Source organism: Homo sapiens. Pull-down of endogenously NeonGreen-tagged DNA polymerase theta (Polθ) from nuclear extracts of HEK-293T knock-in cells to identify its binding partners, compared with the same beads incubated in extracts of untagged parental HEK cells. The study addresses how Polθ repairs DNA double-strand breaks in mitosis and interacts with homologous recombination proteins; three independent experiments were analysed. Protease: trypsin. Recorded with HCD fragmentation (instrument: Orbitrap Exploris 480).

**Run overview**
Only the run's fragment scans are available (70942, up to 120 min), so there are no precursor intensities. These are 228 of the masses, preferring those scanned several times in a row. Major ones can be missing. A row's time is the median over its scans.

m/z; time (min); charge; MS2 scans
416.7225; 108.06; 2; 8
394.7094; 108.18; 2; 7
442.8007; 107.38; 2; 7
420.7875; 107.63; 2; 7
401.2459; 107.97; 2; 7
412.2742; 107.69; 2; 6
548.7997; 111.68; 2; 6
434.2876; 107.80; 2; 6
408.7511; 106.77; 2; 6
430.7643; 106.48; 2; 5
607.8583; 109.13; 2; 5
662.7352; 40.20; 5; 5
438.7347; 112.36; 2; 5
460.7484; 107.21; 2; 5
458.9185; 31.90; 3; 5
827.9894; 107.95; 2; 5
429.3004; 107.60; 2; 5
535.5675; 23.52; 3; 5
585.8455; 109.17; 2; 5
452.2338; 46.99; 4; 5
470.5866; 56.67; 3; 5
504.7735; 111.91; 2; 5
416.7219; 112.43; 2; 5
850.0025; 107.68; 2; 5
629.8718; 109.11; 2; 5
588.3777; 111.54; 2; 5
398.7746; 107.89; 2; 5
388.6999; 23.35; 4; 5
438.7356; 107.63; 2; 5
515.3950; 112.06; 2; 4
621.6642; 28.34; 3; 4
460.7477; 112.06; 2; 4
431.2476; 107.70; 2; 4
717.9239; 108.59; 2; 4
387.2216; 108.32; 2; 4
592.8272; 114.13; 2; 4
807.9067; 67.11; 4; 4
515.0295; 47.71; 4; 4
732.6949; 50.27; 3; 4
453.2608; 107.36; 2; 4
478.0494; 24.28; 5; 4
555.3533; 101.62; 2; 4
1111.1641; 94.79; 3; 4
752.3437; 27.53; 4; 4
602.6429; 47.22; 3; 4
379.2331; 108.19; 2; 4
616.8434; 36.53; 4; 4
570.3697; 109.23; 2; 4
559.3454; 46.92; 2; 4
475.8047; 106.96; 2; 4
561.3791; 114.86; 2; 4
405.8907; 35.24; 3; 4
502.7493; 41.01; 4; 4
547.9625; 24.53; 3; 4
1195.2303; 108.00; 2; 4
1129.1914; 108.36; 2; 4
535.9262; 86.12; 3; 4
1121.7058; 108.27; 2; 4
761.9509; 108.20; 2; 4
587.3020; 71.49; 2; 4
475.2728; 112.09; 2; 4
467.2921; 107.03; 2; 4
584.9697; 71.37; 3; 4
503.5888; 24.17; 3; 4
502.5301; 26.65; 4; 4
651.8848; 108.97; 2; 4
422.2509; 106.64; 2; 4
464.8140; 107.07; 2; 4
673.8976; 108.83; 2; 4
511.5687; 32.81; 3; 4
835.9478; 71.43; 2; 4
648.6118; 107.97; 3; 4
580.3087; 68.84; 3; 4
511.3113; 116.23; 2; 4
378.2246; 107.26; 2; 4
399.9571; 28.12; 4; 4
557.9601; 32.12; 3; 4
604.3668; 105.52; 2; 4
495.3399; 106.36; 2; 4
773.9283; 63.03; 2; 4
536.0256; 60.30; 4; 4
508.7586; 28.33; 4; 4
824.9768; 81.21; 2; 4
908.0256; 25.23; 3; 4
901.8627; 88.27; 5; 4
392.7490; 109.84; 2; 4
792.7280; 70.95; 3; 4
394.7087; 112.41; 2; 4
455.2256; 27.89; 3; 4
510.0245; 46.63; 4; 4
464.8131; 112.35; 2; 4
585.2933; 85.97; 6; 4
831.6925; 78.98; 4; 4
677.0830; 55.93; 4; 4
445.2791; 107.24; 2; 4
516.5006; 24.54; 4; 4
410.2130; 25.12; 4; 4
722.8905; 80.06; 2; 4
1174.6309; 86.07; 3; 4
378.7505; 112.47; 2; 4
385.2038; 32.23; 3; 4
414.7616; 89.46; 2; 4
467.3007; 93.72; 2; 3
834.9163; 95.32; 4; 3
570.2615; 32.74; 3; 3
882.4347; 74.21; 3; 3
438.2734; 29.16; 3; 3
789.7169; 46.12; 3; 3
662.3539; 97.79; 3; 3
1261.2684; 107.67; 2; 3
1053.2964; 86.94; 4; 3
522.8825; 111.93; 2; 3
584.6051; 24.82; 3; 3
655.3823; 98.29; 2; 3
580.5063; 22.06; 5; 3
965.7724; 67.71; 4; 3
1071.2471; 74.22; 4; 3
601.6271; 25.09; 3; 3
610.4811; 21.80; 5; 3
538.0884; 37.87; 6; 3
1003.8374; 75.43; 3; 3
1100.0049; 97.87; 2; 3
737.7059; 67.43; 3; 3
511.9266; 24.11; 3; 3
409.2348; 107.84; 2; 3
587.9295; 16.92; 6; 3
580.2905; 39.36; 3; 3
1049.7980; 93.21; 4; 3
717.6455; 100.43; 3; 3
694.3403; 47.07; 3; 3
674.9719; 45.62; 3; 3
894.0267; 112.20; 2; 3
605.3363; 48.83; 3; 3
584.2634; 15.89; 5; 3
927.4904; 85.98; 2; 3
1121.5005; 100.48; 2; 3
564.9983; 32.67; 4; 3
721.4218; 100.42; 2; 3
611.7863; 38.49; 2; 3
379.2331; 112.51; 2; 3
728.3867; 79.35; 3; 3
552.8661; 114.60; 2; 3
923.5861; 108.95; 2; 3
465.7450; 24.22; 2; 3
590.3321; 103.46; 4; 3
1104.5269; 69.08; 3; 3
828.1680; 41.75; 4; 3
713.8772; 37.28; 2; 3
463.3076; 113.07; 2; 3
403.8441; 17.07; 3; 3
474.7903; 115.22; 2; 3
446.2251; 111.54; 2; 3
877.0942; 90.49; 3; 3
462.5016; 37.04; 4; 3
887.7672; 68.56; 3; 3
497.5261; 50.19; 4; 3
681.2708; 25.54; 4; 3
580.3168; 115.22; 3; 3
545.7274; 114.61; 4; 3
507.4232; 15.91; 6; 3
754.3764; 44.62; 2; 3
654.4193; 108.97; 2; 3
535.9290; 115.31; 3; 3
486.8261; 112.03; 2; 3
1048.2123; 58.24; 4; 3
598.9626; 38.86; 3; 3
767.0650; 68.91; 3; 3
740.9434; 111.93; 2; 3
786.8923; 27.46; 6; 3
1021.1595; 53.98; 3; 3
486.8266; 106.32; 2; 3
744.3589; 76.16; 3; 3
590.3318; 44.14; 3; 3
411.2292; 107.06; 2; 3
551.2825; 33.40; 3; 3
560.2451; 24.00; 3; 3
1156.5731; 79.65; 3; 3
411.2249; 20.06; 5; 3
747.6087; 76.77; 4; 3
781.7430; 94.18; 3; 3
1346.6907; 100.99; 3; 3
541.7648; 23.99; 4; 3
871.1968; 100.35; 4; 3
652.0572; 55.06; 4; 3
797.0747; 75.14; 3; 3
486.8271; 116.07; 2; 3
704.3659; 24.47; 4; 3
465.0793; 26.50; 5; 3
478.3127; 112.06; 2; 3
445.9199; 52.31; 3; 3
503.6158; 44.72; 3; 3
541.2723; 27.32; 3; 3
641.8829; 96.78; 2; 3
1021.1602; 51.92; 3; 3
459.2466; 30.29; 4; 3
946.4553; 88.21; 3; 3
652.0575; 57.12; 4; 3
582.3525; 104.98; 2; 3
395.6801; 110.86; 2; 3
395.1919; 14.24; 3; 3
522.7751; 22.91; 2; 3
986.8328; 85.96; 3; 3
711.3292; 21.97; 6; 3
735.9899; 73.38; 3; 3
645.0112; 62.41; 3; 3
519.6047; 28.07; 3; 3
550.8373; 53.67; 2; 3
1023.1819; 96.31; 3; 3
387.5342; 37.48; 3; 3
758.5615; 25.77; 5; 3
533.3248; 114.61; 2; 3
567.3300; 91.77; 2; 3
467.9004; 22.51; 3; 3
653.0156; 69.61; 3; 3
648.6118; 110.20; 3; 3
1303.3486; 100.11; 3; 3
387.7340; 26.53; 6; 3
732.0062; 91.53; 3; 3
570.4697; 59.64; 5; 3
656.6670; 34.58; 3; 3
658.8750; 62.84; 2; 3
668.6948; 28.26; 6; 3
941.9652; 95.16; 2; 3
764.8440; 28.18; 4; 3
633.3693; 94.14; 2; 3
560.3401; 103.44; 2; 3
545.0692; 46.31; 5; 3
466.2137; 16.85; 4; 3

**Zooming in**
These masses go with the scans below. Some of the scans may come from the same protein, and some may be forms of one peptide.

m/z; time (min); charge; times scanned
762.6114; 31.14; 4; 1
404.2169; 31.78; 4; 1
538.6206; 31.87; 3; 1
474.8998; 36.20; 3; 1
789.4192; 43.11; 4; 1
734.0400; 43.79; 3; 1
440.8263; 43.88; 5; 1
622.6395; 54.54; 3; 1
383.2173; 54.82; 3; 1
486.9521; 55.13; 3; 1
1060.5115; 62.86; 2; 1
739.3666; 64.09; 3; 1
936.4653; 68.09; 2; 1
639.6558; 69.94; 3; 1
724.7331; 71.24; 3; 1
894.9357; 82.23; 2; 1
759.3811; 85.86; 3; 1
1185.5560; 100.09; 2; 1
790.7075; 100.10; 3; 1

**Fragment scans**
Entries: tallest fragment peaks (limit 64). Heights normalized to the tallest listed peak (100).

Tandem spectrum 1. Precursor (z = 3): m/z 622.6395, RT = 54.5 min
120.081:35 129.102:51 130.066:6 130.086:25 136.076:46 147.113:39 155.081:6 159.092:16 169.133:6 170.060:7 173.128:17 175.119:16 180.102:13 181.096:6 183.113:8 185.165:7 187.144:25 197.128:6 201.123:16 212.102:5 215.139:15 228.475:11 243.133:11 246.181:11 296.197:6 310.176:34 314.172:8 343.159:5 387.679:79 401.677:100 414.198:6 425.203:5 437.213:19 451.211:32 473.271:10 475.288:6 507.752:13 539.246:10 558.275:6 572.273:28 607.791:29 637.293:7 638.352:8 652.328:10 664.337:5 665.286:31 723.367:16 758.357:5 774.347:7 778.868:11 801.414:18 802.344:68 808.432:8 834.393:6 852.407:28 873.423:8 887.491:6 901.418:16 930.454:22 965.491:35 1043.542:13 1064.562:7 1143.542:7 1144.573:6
Annotation:
129.102,y1-18
130.086,y1-17
136.076,immonium Y
147.113,y1
215.139,int. LE-28
243.133,int. LE
310.176,y2
314.172,int. LEA
343.159,int. LND
401.677,b6(2+)
414.198,int. ALND
425.203,y3
451.211,b7(2+)
507.752,b8(2+)
539.246,y4
572.273,b9(2+)
607.791,b10(2+)
637.293,a5
652.328,y5
664.337,b11(2+)
665.286,b5
723.367,y6
774.347,a6
778.868,b13(2+)
802.344,b6
834.393,y7-18
852.407,y7
873.423,a7
901.418,b7
965.491,y8
1064.562,y9
1143.542,b9
ID: SERYEHVLEALNDYK
Match confidence: near certain

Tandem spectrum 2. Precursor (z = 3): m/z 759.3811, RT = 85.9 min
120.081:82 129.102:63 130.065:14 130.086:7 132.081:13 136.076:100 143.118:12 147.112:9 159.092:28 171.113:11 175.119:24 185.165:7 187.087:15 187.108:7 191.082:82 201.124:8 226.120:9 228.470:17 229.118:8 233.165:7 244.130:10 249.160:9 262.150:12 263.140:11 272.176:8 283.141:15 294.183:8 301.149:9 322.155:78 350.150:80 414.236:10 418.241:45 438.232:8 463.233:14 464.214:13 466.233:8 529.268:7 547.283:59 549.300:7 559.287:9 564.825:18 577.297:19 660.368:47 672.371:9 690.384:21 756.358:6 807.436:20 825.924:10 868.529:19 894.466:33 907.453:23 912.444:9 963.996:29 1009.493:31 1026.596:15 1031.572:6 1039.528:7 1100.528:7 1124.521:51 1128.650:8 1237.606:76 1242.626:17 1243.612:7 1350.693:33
Annotation:
120.081,immonium F
136.076,immonium Y
159.092,immonium W
175.119,y1
187.108,int. VS
201.124,int. LD-28
229.118,int. LD
244.130,int. DK
262.150,y2
301.149,int. GDK
322.155,a2
350.150,b2
414.236,int. GDKI
418.241,y4
463.233,b3
464.214,int. YGDK
529.268,y5-18
547.283,y5
660.368,y6
807.436,y7
825.924,y15(2+)
894.466,y8
907.453,y16(2+)
963.996,y17(2+)
1009.493,y9
1039.528,b8
1124.521,y10
1237.606,y11
1350.693,y12
ID: YWLYGDKILDDSFIEGVSR
Match confidence: near certain

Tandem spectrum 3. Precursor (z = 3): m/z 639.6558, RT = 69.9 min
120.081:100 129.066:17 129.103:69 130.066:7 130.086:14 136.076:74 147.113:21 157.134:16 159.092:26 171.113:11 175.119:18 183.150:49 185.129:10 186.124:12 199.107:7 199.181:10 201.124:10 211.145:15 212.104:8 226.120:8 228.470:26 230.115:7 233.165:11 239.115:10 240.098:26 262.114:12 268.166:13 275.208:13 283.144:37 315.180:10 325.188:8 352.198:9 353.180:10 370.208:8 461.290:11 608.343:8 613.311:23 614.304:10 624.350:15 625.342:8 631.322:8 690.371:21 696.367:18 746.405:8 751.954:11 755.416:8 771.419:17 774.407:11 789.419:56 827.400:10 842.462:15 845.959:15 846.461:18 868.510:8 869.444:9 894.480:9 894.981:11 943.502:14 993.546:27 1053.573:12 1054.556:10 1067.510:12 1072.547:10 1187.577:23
Annotation:
120.081,immonium F
129.103,y1-18
130.086,y1-17
136.076,immonium Y
147.113,y1
159.092,immonium W
239.115,b2-18
240.098,b2-17
275.208,y2
315.180,int. WK
352.198,b3-18
353.180,b3-17
370.208,b3
461.290,y3
613.311,b5-18
624.350,y4
631.322,b5
771.419,y5
827.400,b7-18
842.462,y6
943.502,y7
1072.547,y8
1187.577,y9
ID: QQIFNVDETAFYWKK
Match confidence: near certain

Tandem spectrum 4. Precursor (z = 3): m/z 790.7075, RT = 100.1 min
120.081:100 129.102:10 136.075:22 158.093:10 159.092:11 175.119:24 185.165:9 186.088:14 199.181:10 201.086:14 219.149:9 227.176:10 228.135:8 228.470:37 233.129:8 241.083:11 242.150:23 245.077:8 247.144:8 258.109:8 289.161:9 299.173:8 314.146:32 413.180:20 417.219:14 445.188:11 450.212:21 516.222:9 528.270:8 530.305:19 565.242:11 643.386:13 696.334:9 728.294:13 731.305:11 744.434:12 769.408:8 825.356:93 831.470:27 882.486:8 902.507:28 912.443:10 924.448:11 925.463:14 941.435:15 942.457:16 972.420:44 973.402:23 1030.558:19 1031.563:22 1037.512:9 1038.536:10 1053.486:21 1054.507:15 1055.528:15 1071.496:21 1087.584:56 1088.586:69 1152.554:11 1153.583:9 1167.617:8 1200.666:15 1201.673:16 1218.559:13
Annotation:
120.081,immonium F
136.075,immonium Y
158.093,y1-17
175.119,y1
242.150,b2
413.180,y7(2+)
450.212,y4
565.242,y5
696.334,b5
728.294,y6
825.356,y7
924.448,b7
972.420,y8
1053.486,b8
1071.496,y9
1152.554,b9
1218.559,y10
ID: IQYYQLDEVFVFPYDMGSR
Match confidence: near certain

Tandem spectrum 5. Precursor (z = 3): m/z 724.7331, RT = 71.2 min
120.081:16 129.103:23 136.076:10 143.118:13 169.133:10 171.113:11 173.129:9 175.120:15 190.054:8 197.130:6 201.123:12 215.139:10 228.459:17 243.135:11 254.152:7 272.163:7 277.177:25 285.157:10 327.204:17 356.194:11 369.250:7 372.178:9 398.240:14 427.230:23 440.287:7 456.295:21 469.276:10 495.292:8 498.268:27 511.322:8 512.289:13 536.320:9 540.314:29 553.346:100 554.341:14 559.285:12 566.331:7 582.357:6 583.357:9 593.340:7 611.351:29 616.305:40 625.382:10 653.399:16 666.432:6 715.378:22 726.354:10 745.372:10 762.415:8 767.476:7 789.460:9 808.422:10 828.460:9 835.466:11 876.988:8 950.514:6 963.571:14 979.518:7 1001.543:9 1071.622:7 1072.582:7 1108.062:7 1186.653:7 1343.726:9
Annotation: -
ID: unknown

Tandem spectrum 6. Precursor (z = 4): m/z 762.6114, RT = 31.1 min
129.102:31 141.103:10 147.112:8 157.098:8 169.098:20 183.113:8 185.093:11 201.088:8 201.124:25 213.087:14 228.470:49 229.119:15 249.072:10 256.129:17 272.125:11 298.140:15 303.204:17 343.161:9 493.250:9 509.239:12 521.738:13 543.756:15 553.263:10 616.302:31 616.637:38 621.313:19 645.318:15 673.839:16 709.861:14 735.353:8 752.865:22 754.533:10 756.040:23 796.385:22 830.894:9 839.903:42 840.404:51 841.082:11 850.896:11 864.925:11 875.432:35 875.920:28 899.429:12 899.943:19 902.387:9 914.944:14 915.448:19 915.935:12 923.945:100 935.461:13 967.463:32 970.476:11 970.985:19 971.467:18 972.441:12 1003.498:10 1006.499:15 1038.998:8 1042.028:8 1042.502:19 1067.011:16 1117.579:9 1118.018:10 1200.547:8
Annotation:
129.102,y1-18
141.103,int. PA-28
147.112,y1
157.098,int. GV
169.098,int. PA
185.093,int. SP
201.124,a2
213.087,int. PD
229.119,b2
256.129,int. ASP
272.125,int. DGV
298.140,b3-18
303.204,y3
343.161,int. SPAS
493.250,y9-18(2+)
616.302,y20(3+)
616.637,y20(3+)+i
645.318,y13(2+)
673.839,y14(2+)
752.865,y16(2+)
796.385,y17(2+)
830.894,y18-18(2+)
839.903,y18(2+)
840.404,y28(3+)
875.432,y19(2+)
914.944,y20-18(2+)
915.448,y20-17(2+)
923.945,y20(2+)
967.463,y21(2+)
1003.498,y9
1067.011,y24(2+)
1200.547,b13
ID: EVSPDPSTTGAASPASSSAGGSAARGEDKDGVK isolated at M+1
Match confidence: very likely

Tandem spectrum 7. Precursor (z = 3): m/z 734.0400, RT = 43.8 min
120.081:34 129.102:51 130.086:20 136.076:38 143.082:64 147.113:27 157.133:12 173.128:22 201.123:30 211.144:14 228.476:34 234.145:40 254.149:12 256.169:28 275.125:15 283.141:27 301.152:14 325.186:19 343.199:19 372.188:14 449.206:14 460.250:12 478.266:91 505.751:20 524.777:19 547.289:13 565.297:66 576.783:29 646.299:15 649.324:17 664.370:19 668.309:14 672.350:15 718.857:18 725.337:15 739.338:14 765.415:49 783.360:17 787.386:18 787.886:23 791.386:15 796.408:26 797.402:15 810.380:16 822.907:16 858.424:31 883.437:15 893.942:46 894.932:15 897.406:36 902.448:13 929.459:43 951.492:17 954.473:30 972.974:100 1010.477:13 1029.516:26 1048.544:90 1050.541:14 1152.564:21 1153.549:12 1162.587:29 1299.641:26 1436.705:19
Annotation:
120.081,immonium F
129.102,y1-18
130.086,y1-17
143.082,b2
147.113,y1
173.128,int. LS-28
201.123,int. LS
234.145,y2
256.169,b3
275.125,int. HH
301.152,int. SAAA
325.186,b4-18
343.199,b4
460.250,y4-18
478.266,y4
524.777,y9(2+)
547.289,y5-18
565.297,y5
576.783,b12(2+)
664.370,y6
718.857,y12(2+)
765.415,y7
787.386,y13(2+)
787.886,y13(2+)+i
822.907,y14(2+)
858.424,y15(2+)
893.942,y16(2+)
929.459,y17(2+)
951.492,y8
972.974,y18(2+)
1029.516,y19(2+)
1048.544,y9
1152.564,b12
1162.587,y10
1299.641,y11
1436.705,y12
ID: AALSAAAAHHHNPWTVSPFSK
Match confidence: near certain

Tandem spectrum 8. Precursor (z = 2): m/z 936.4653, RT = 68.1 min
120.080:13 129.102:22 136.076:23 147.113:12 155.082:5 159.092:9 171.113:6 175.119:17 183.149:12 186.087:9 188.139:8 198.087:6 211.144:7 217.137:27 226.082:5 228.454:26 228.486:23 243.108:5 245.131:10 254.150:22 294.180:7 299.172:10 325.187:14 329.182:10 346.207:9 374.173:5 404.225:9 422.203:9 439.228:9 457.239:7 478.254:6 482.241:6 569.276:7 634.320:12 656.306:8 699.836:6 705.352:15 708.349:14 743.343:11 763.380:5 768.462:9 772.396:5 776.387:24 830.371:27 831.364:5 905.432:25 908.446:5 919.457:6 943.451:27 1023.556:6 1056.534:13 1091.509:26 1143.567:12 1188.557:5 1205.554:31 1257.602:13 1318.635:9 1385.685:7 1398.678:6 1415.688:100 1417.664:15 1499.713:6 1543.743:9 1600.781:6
Annotation:
159.092,immonium W
171.113,int. LG
175.119,y1
183.149,int. PL-28
186.087,int. GQ
211.144,int. PL
254.150,b3-18
299.172,int. LGQ
325.187,int. PLN
329.182,b4
404.225,y4
439.228,b5-18
457.239,b5
634.320,y6
699.836,y13-17(2+)
705.352,y7
708.349,y13(2+)
763.380,y14-18(2+)
776.387,y8
905.432,y9
1091.509,y10
1205.554,y11
1318.635,y12
1398.678,y13-17
1415.688,y13
1543.743,y14
1600.781,y15
ID: GTLGQPLNWEAATEAASR
Match confidence: near certain

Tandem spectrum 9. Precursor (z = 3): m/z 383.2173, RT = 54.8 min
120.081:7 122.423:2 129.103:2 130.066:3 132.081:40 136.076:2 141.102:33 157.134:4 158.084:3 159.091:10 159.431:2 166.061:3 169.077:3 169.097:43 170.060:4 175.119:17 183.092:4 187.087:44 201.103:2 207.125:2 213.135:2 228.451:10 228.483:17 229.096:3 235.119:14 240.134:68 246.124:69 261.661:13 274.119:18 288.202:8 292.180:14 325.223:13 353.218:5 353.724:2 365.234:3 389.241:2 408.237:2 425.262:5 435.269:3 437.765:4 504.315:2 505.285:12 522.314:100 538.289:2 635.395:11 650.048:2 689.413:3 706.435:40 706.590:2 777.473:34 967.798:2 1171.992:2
Annotation:
141.102,int. PA-28
159.091,immonium W
169.097,int. PA
175.119,y1
207.125,int. PH-28
213.135,y3(2+)
235.119,int. PH
240.134,int. PAA
246.124,a2
261.661,y4(2+)
274.119,b2
288.202,y2
292.180,y8(3+)
353.218,int. PAAI
353.724,y6(2+)
389.241,y7(2+)
408.237,y3-17
425.262,y3
437.765,y8(2+)
505.285,y4-17
522.314,y4
635.395,y5
689.413,y6-17
706.435,y6
777.473,y7
ID: SWPAAIPHLR
Match confidence: near certain

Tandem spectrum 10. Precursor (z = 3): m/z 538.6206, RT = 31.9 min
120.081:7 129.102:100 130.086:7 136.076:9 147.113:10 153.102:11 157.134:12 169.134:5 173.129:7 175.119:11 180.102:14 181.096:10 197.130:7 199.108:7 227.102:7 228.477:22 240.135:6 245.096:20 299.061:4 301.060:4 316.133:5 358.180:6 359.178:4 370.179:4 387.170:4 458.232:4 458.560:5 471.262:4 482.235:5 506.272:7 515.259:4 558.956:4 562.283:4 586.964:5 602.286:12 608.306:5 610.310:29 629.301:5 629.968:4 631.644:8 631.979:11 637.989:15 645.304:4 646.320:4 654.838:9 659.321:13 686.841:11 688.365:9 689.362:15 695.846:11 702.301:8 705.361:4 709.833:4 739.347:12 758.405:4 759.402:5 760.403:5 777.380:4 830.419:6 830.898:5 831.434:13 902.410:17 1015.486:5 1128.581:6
Annotation:
136.076,immonium Y
175.119,y1
370.179,y6(2+)
515.259,y4
602.286,y5
629.301,y10-18(2+)
654.838,y11-64(2+)
686.841,y11(2+)
739.347,y6
902.410,y7
1015.486,y8
1128.581,y9
ID: LKPM(ox)LIYHSENPR
Match confidence: near certain

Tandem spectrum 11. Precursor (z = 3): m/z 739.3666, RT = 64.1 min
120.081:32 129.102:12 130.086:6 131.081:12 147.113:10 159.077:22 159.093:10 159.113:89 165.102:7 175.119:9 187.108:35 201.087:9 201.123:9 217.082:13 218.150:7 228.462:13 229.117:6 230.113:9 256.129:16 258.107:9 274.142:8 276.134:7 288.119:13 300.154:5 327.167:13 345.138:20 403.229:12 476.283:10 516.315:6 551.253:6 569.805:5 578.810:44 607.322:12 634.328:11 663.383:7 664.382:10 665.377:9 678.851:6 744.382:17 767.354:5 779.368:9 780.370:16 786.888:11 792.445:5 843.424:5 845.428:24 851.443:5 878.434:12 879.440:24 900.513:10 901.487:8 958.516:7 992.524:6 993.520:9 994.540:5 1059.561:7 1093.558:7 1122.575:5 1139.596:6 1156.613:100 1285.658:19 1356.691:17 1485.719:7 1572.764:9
Annotation:
131.081,int. SA-28
159.077,int. SA
159.113,a2
175.119,y1
187.108,b2
201.087,int. EA
201.123,int. LS
217.082,int. SE
229.117,int. DL
230.113,int. SAA
256.129,b3-18
258.107,int. AAD
274.142,b3
288.119,int. SEA
300.154,int. ADL
327.167,b4-18
345.138,int. SAAD
476.283,y4
569.805,y10-18(2+)
578.810,y10(2+)
607.322,y5
634.328,y11-18(2+)
678.851,y12(2+)
744.382,y6
786.888,y14(2+)
843.424,y15(2+)
845.428,y7
958.516,y8
1059.561,y9
1139.596,y10-17
1156.613,y10
1285.658,y11
1356.691,y12
1572.764,y14
ID: SVSAADLSEAEPTLTHMSITR
Match confidence: near certain

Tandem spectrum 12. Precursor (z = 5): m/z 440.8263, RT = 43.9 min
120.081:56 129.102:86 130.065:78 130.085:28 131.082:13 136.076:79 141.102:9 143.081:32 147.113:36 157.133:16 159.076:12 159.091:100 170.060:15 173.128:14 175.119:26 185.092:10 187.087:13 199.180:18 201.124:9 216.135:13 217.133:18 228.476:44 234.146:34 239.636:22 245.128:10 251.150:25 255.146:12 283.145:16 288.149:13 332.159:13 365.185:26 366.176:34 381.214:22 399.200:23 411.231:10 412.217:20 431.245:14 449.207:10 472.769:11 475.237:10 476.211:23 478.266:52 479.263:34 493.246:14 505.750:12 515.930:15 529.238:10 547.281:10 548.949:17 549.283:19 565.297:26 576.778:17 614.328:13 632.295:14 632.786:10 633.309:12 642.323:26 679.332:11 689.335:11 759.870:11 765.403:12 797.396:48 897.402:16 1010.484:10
The same neutral mass as scan 7, at another charge and at about the same time. The peaks in common include that scan's b2, y1, y2, y4 and y5.
Annotation:
120.081,immonium F
129.102,y1-18
130.085,y1-17
143.081,b2
147.113,y1
159.091,immonium W
216.135,y2-18
234.146,y2
239.636,y4(2+)
332.159,int. SPF
381.214,y3
478.266,y4
547.281,y5-18
565.297,y5
759.870,b15-18(2+)
ID: AALSAAAAHHHNPWTVSPFSK
Match confidence: very likely

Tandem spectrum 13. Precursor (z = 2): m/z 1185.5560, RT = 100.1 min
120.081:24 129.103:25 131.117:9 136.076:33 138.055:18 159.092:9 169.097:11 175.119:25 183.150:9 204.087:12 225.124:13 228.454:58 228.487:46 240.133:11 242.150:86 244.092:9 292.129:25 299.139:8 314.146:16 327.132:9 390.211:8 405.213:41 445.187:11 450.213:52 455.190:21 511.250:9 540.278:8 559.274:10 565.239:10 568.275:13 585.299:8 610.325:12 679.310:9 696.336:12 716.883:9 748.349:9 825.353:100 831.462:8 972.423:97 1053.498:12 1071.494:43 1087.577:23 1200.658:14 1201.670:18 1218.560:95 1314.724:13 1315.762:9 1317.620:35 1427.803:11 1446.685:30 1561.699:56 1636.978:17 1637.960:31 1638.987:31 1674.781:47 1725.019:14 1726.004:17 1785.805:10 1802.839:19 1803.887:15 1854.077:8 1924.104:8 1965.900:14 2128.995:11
The same neutral mass as scan 4, in a different charge state and at about the same time. Recurring here: that scan's b8, y1, y4, y5, y7, y8, y9 and y10.
Annotation:
120.081,immonium F
136.076,immonium Y
175.119,y1
225.124,b2-17
242.150,b2
292.129,int. QY
299.139,int. YY-28
327.132,int. YY
405.213,b3
450.213,y4
455.190,int. QYY
540.278,a4
565.239,y5
568.275,b4
679.310,b5-17
696.336,b5
825.353,y7
972.423,y8
1053.498,b8
1071.494,y9
1218.560,y10
1317.620,y11
1446.685,y12
1561.699,y13
1674.781,y14
1785.805,y15-17
1802.839,y15
1965.900,y16
ID: IQYYQLDEVFVFPYDMGSR
Match confidence: near certain
Apparently also in the isolation window: NAQMAQSPILLLGGAASTLLQNR, charge 2, m/z 1184.15; its peaks: b3 314.146, b4 445.187, y7 831.462, y16 1636.978

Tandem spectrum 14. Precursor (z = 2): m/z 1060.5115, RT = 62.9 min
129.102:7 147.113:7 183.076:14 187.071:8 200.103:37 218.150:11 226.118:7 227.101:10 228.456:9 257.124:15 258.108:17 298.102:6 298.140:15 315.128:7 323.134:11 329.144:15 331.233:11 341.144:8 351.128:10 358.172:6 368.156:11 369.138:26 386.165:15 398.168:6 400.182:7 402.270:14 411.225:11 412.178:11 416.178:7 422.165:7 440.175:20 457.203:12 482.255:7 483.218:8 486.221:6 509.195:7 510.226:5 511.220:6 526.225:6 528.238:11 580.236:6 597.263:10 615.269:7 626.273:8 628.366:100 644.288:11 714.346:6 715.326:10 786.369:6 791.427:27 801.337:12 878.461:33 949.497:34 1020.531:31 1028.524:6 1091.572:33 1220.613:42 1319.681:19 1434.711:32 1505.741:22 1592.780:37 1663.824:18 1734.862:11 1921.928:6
Annotation:
129.102,y1-18
147.113,y1
183.076,b2-17
187.071,int. GE
200.103,b2
218.150,y2
227.101,int. PE
257.124,b3
258.108,int. GEA
298.140,int. PEA
315.128,int. QGE
329.144,int. GEAA
331.233,y3
358.172,a4
368.156,b4-18
369.138,b4-17
386.165,b4
402.270,y4
411.225,int. PEAL
440.175,b5-17
457.203,b5
510.226,b6-18
511.220,b6-17
528.238,b6
597.263,b7-18
615.269,b7
628.366,y6
791.427,y7
801.337,b9
878.461,y8
949.497,y9
1020.531,y10
1091.572,y11
1220.613,y12
1319.681,y13
1434.711,y14
1505.741,y15
1592.780,y16
1663.824,y17
1734.862,y18
ID: AQGEAASADVEAAASYPEALAK
Match confidence: near certain

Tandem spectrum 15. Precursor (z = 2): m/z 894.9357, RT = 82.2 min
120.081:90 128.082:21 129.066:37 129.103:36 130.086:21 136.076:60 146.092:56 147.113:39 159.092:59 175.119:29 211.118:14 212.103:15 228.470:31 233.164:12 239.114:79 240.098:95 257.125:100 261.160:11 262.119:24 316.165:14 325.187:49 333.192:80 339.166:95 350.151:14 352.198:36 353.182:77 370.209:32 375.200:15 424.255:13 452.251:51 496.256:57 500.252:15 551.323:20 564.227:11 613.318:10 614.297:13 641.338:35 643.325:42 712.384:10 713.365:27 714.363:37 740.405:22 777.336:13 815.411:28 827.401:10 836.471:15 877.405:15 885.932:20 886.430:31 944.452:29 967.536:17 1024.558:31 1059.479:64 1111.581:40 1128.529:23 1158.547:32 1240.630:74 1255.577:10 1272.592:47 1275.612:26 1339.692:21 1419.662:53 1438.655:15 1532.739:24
Compared with scan 3, this peptide measures about 128.09 Da lighter. The peaks in common include scan 3's b3 and y1. Moved by the same mass: that scan's y3 to 333.192 (y2 here), y4 to 496.256 (y3 here), y5 to 643.325 (y4 here), y6 to 714.363 (y5 here), y7 to 815.411 (y6 here).
Annotation:
120.081,immonium F
129.103,y1-18
130.086,y1-17
136.076,immonium Y
147.113,y1
159.092,immonium W
233.164,int. IF-28
239.114,b2-18
240.098,b2-17
257.125,b2
261.160,int. IF
262.119,int. FN
316.165,y2-17
333.192,y2
350.151,int. YW
352.198,b3-18
353.182,b3-17
370.209,b3
375.200,int. IFN
496.256,y3
500.252,b4-17
614.297,b5-17
643.325,y4
712.384,b6-18
713.365,b6-17
714.363,y5
815.411,y6
827.401,b7-18
885.932,parent-18(2+)
886.430,parent-18(2+)+i
944.452,y7
1059.479,y8
1128.529,b10-18
1158.547,y9
1272.592,y10
1275.612,b11-18
1419.662,y11
1438.655,b12-18
1532.739,y12
ID: QQIFNVDETAFYWK
Match confidence: near certain

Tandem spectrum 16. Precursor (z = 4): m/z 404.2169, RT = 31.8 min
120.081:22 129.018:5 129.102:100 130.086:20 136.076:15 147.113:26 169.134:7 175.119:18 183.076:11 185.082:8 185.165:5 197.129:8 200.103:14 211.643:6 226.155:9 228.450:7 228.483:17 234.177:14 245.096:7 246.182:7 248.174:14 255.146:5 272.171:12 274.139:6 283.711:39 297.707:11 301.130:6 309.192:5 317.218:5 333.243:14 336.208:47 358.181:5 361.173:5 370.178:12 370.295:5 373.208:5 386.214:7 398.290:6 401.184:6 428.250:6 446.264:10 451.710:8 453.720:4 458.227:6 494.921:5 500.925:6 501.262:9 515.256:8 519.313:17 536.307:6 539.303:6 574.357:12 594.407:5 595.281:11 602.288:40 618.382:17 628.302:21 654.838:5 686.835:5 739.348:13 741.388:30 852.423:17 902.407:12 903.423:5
The same neutral mass as scan 10, in a different charge state and at about the same time. Shared peaks include scan 10's y1, y4, y5, y6, y6(2+), y7 and y11(2+).
Annotation:
136.076,immonium Y
175.119,y1
255.146,y2-17
272.171,y2
358.181,int. PM(ox)L
361.173,y6-18(2+)
370.178,y6(2+)
386.214,y3
451.710,y7(2+)
458.227,y11(3+)
500.925,y12(3+)
501.262,y12(3+)+i
515.256,y4
602.288,y5
654.838,y11-64(2+)
686.835,y11(2+)
739.348,y6
902.407,y7
ID: LKPM(ox)LIYHSENPR
Match confidence: near certain
Apparently also in the isolation window: RKLPVVSSVVK, charge 3, m/z 404.60; its peaks: y1 147.113, y2 246.182, b3 398.290, y5 519.313, b5 594.407, y6 618.382

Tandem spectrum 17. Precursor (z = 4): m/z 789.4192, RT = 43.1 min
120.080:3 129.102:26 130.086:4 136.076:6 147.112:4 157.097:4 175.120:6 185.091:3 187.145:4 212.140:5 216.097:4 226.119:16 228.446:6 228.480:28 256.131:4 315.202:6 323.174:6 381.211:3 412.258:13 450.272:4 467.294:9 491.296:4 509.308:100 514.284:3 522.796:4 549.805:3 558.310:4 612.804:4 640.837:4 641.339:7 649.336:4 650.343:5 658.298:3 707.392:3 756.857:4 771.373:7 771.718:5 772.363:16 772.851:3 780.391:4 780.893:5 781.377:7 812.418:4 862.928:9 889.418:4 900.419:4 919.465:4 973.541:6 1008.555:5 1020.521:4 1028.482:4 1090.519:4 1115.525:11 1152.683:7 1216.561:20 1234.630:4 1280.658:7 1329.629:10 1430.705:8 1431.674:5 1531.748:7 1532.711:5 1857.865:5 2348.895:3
Annotation:
129.102,y1-18
130.086,y1-17
147.112,y1
256.131,int. PSA
315.202,y3
412.258,y4
450.272,b4-17
467.294,b4
509.308,y5
514.284,b10-17(2+)
522.796,b10(2+)
549.805,b11-17(2+)
558.310,b11(2+)
640.837,y12(2+)
707.392,b14-17(2+)
812.418,y15(2+)
862.928,y16(2+)
919.465,y17(2+)
973.541,b9
1020.521,y19(2+)
1280.658,y12
ID: KLPQPPQPSAATTLTSQQPSTSRQDPPPAK
Match confidence: very likely

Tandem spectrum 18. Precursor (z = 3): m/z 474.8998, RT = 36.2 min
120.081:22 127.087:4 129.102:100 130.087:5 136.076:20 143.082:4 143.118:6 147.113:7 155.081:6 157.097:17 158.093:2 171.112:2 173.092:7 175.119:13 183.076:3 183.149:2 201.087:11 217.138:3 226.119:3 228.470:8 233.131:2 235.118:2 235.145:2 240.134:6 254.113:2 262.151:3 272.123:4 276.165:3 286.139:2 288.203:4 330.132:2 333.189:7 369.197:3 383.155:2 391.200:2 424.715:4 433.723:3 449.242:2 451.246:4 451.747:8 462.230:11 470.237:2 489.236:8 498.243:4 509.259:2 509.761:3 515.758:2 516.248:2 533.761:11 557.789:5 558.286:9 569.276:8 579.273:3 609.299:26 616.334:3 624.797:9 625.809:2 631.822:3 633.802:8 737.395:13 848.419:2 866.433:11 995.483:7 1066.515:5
Annotation:
120.081,immonium F
129.102,a2
143.082,int. AA
157.097,b2
158.093,y1-17
173.092,int. EA-28
175.119,y1
183.076,int. EA-18
201.087,int. EA
254.113,int. EAA-18
262.151,y2
272.123,int. EAA
286.139,b3
330.132,int. AEE
333.189,y3
369.197,y6(2+)
424.715,y7-18(2+)
433.723,y7(2+)
462.230,y4
489.236,y8-18(2+)
498.243,y8(2+)
533.761,y9(2+)
569.276,y10(2+)
609.299,y5
624.797,b12(2+)
633.802,y11(2+)
737.395,y6
848.419,y7-18
866.433,y7
995.483,y8
1066.515,y9
ID: GVEAAEEKFEASR
Match confidence: near certain

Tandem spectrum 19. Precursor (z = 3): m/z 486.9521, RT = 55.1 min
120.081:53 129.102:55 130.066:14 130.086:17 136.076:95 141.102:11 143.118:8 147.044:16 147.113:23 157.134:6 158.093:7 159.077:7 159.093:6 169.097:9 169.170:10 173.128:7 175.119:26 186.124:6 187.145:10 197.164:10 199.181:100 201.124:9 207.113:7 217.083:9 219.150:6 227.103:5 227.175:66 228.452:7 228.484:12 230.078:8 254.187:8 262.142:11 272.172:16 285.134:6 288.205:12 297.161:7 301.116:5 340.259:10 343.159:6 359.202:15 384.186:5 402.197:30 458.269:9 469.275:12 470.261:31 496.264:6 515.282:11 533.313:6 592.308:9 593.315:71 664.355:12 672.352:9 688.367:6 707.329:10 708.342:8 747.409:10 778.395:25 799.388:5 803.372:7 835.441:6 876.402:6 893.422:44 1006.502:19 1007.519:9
Annotation:
158.093,y1-17
175.119,y1
199.181,a2
227.175,b2
272.172,y2
297.161,y5(2+)
301.116,int. DNA
340.259,b3
343.159,int. IDN
496.264,y4
593.315,y5
664.355,y6
778.395,y7
876.402,y8-17
893.422,y8
1006.502,y9
ID: ILLLIDNAPSHPR
Match confidence: near certain

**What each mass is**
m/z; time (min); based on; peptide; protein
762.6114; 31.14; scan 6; EVSPDPSTTGAASPASSSAGGSAARGEDKDGVK isolated at M+1; GATA2
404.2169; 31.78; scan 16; LKPM(ox)LIYHSENPR; TIGD1
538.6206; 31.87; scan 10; LKPM(ox)LIYHSENPR; TIGD1
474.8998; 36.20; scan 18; GVEAAEEKFEASR; TIGD1
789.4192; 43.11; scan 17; KLPQPPQPSAATTLTSQQPSTSRQDPPPAK; TIGD1
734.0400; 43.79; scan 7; AALSAAAAHHHNPWTVSPFSK; GATA2
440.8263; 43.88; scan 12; AALSAAAAHHHNPWTVSPFSK; GATA2
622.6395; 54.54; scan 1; SERYEHVLEALNDYK; MTF2
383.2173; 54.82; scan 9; SWPAAIPHLR; MTF2
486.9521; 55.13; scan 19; ILLLIDNAPSHPR; TIGD1
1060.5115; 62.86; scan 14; AQGEAASADVEAAASYPEALAK; TIGD1
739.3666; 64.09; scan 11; SVSAADLSEAEPTLTHMSITR; SIRT7
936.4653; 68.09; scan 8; GTLGQPLNWEAATEAASR; SIRT7
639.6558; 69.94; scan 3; QQIFNVDETAFYWKK; TIGD1
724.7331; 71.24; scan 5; not assigned; -
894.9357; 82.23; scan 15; QQIFNVDETAFYWK; TIGD1
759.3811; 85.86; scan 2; YWLYGDKILDDSFIEGVSR; ZDHHC6
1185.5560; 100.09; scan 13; IQYYQLDEVFVFPYDMGSR; ZDHHC6
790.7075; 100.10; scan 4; IQYYQLDEVFVFPYDMGSR; ZDHHC6

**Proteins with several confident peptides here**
- Scans 1 and 9: 2 peptides of Metal-response element-binding transcription factor 2 (MTF2, Q9Y483). These scans cover residues 314-328 and 488-497 of its 593 residues.
- Scans 2, 4 and 13: 2 peptides of Palmitoyltransferase ZDHHC6 (ZDHHC6, Q9H6R6). These scans cover residues 250-268 and 365-383 of its 413 residues.
- Scans 3, 10, 14, 15, 16, 17, 18 and 19: 7 peptides of Tigger transposable element-derived protein 1 (TIGD1, Q96MW7). These scans cover residues 121-133, 150-171, 181-195, 233-245, 297-309 and 553-582 of its 591 residues.
- Scans 6, 7 and 12: 2 peptides of Endothelial transcription factor GATA-2 (GATA2, P23769). These scans cover residues 103-123 and 180-212 of its 480 residues.
- Scans 8 and 11: 2 peptides of NAD-dependent protein deacetylase sirtuin-7 (SIRT7, Q9NRC8). These scans cover residues 134-154 and 243-260 of its 400 residues.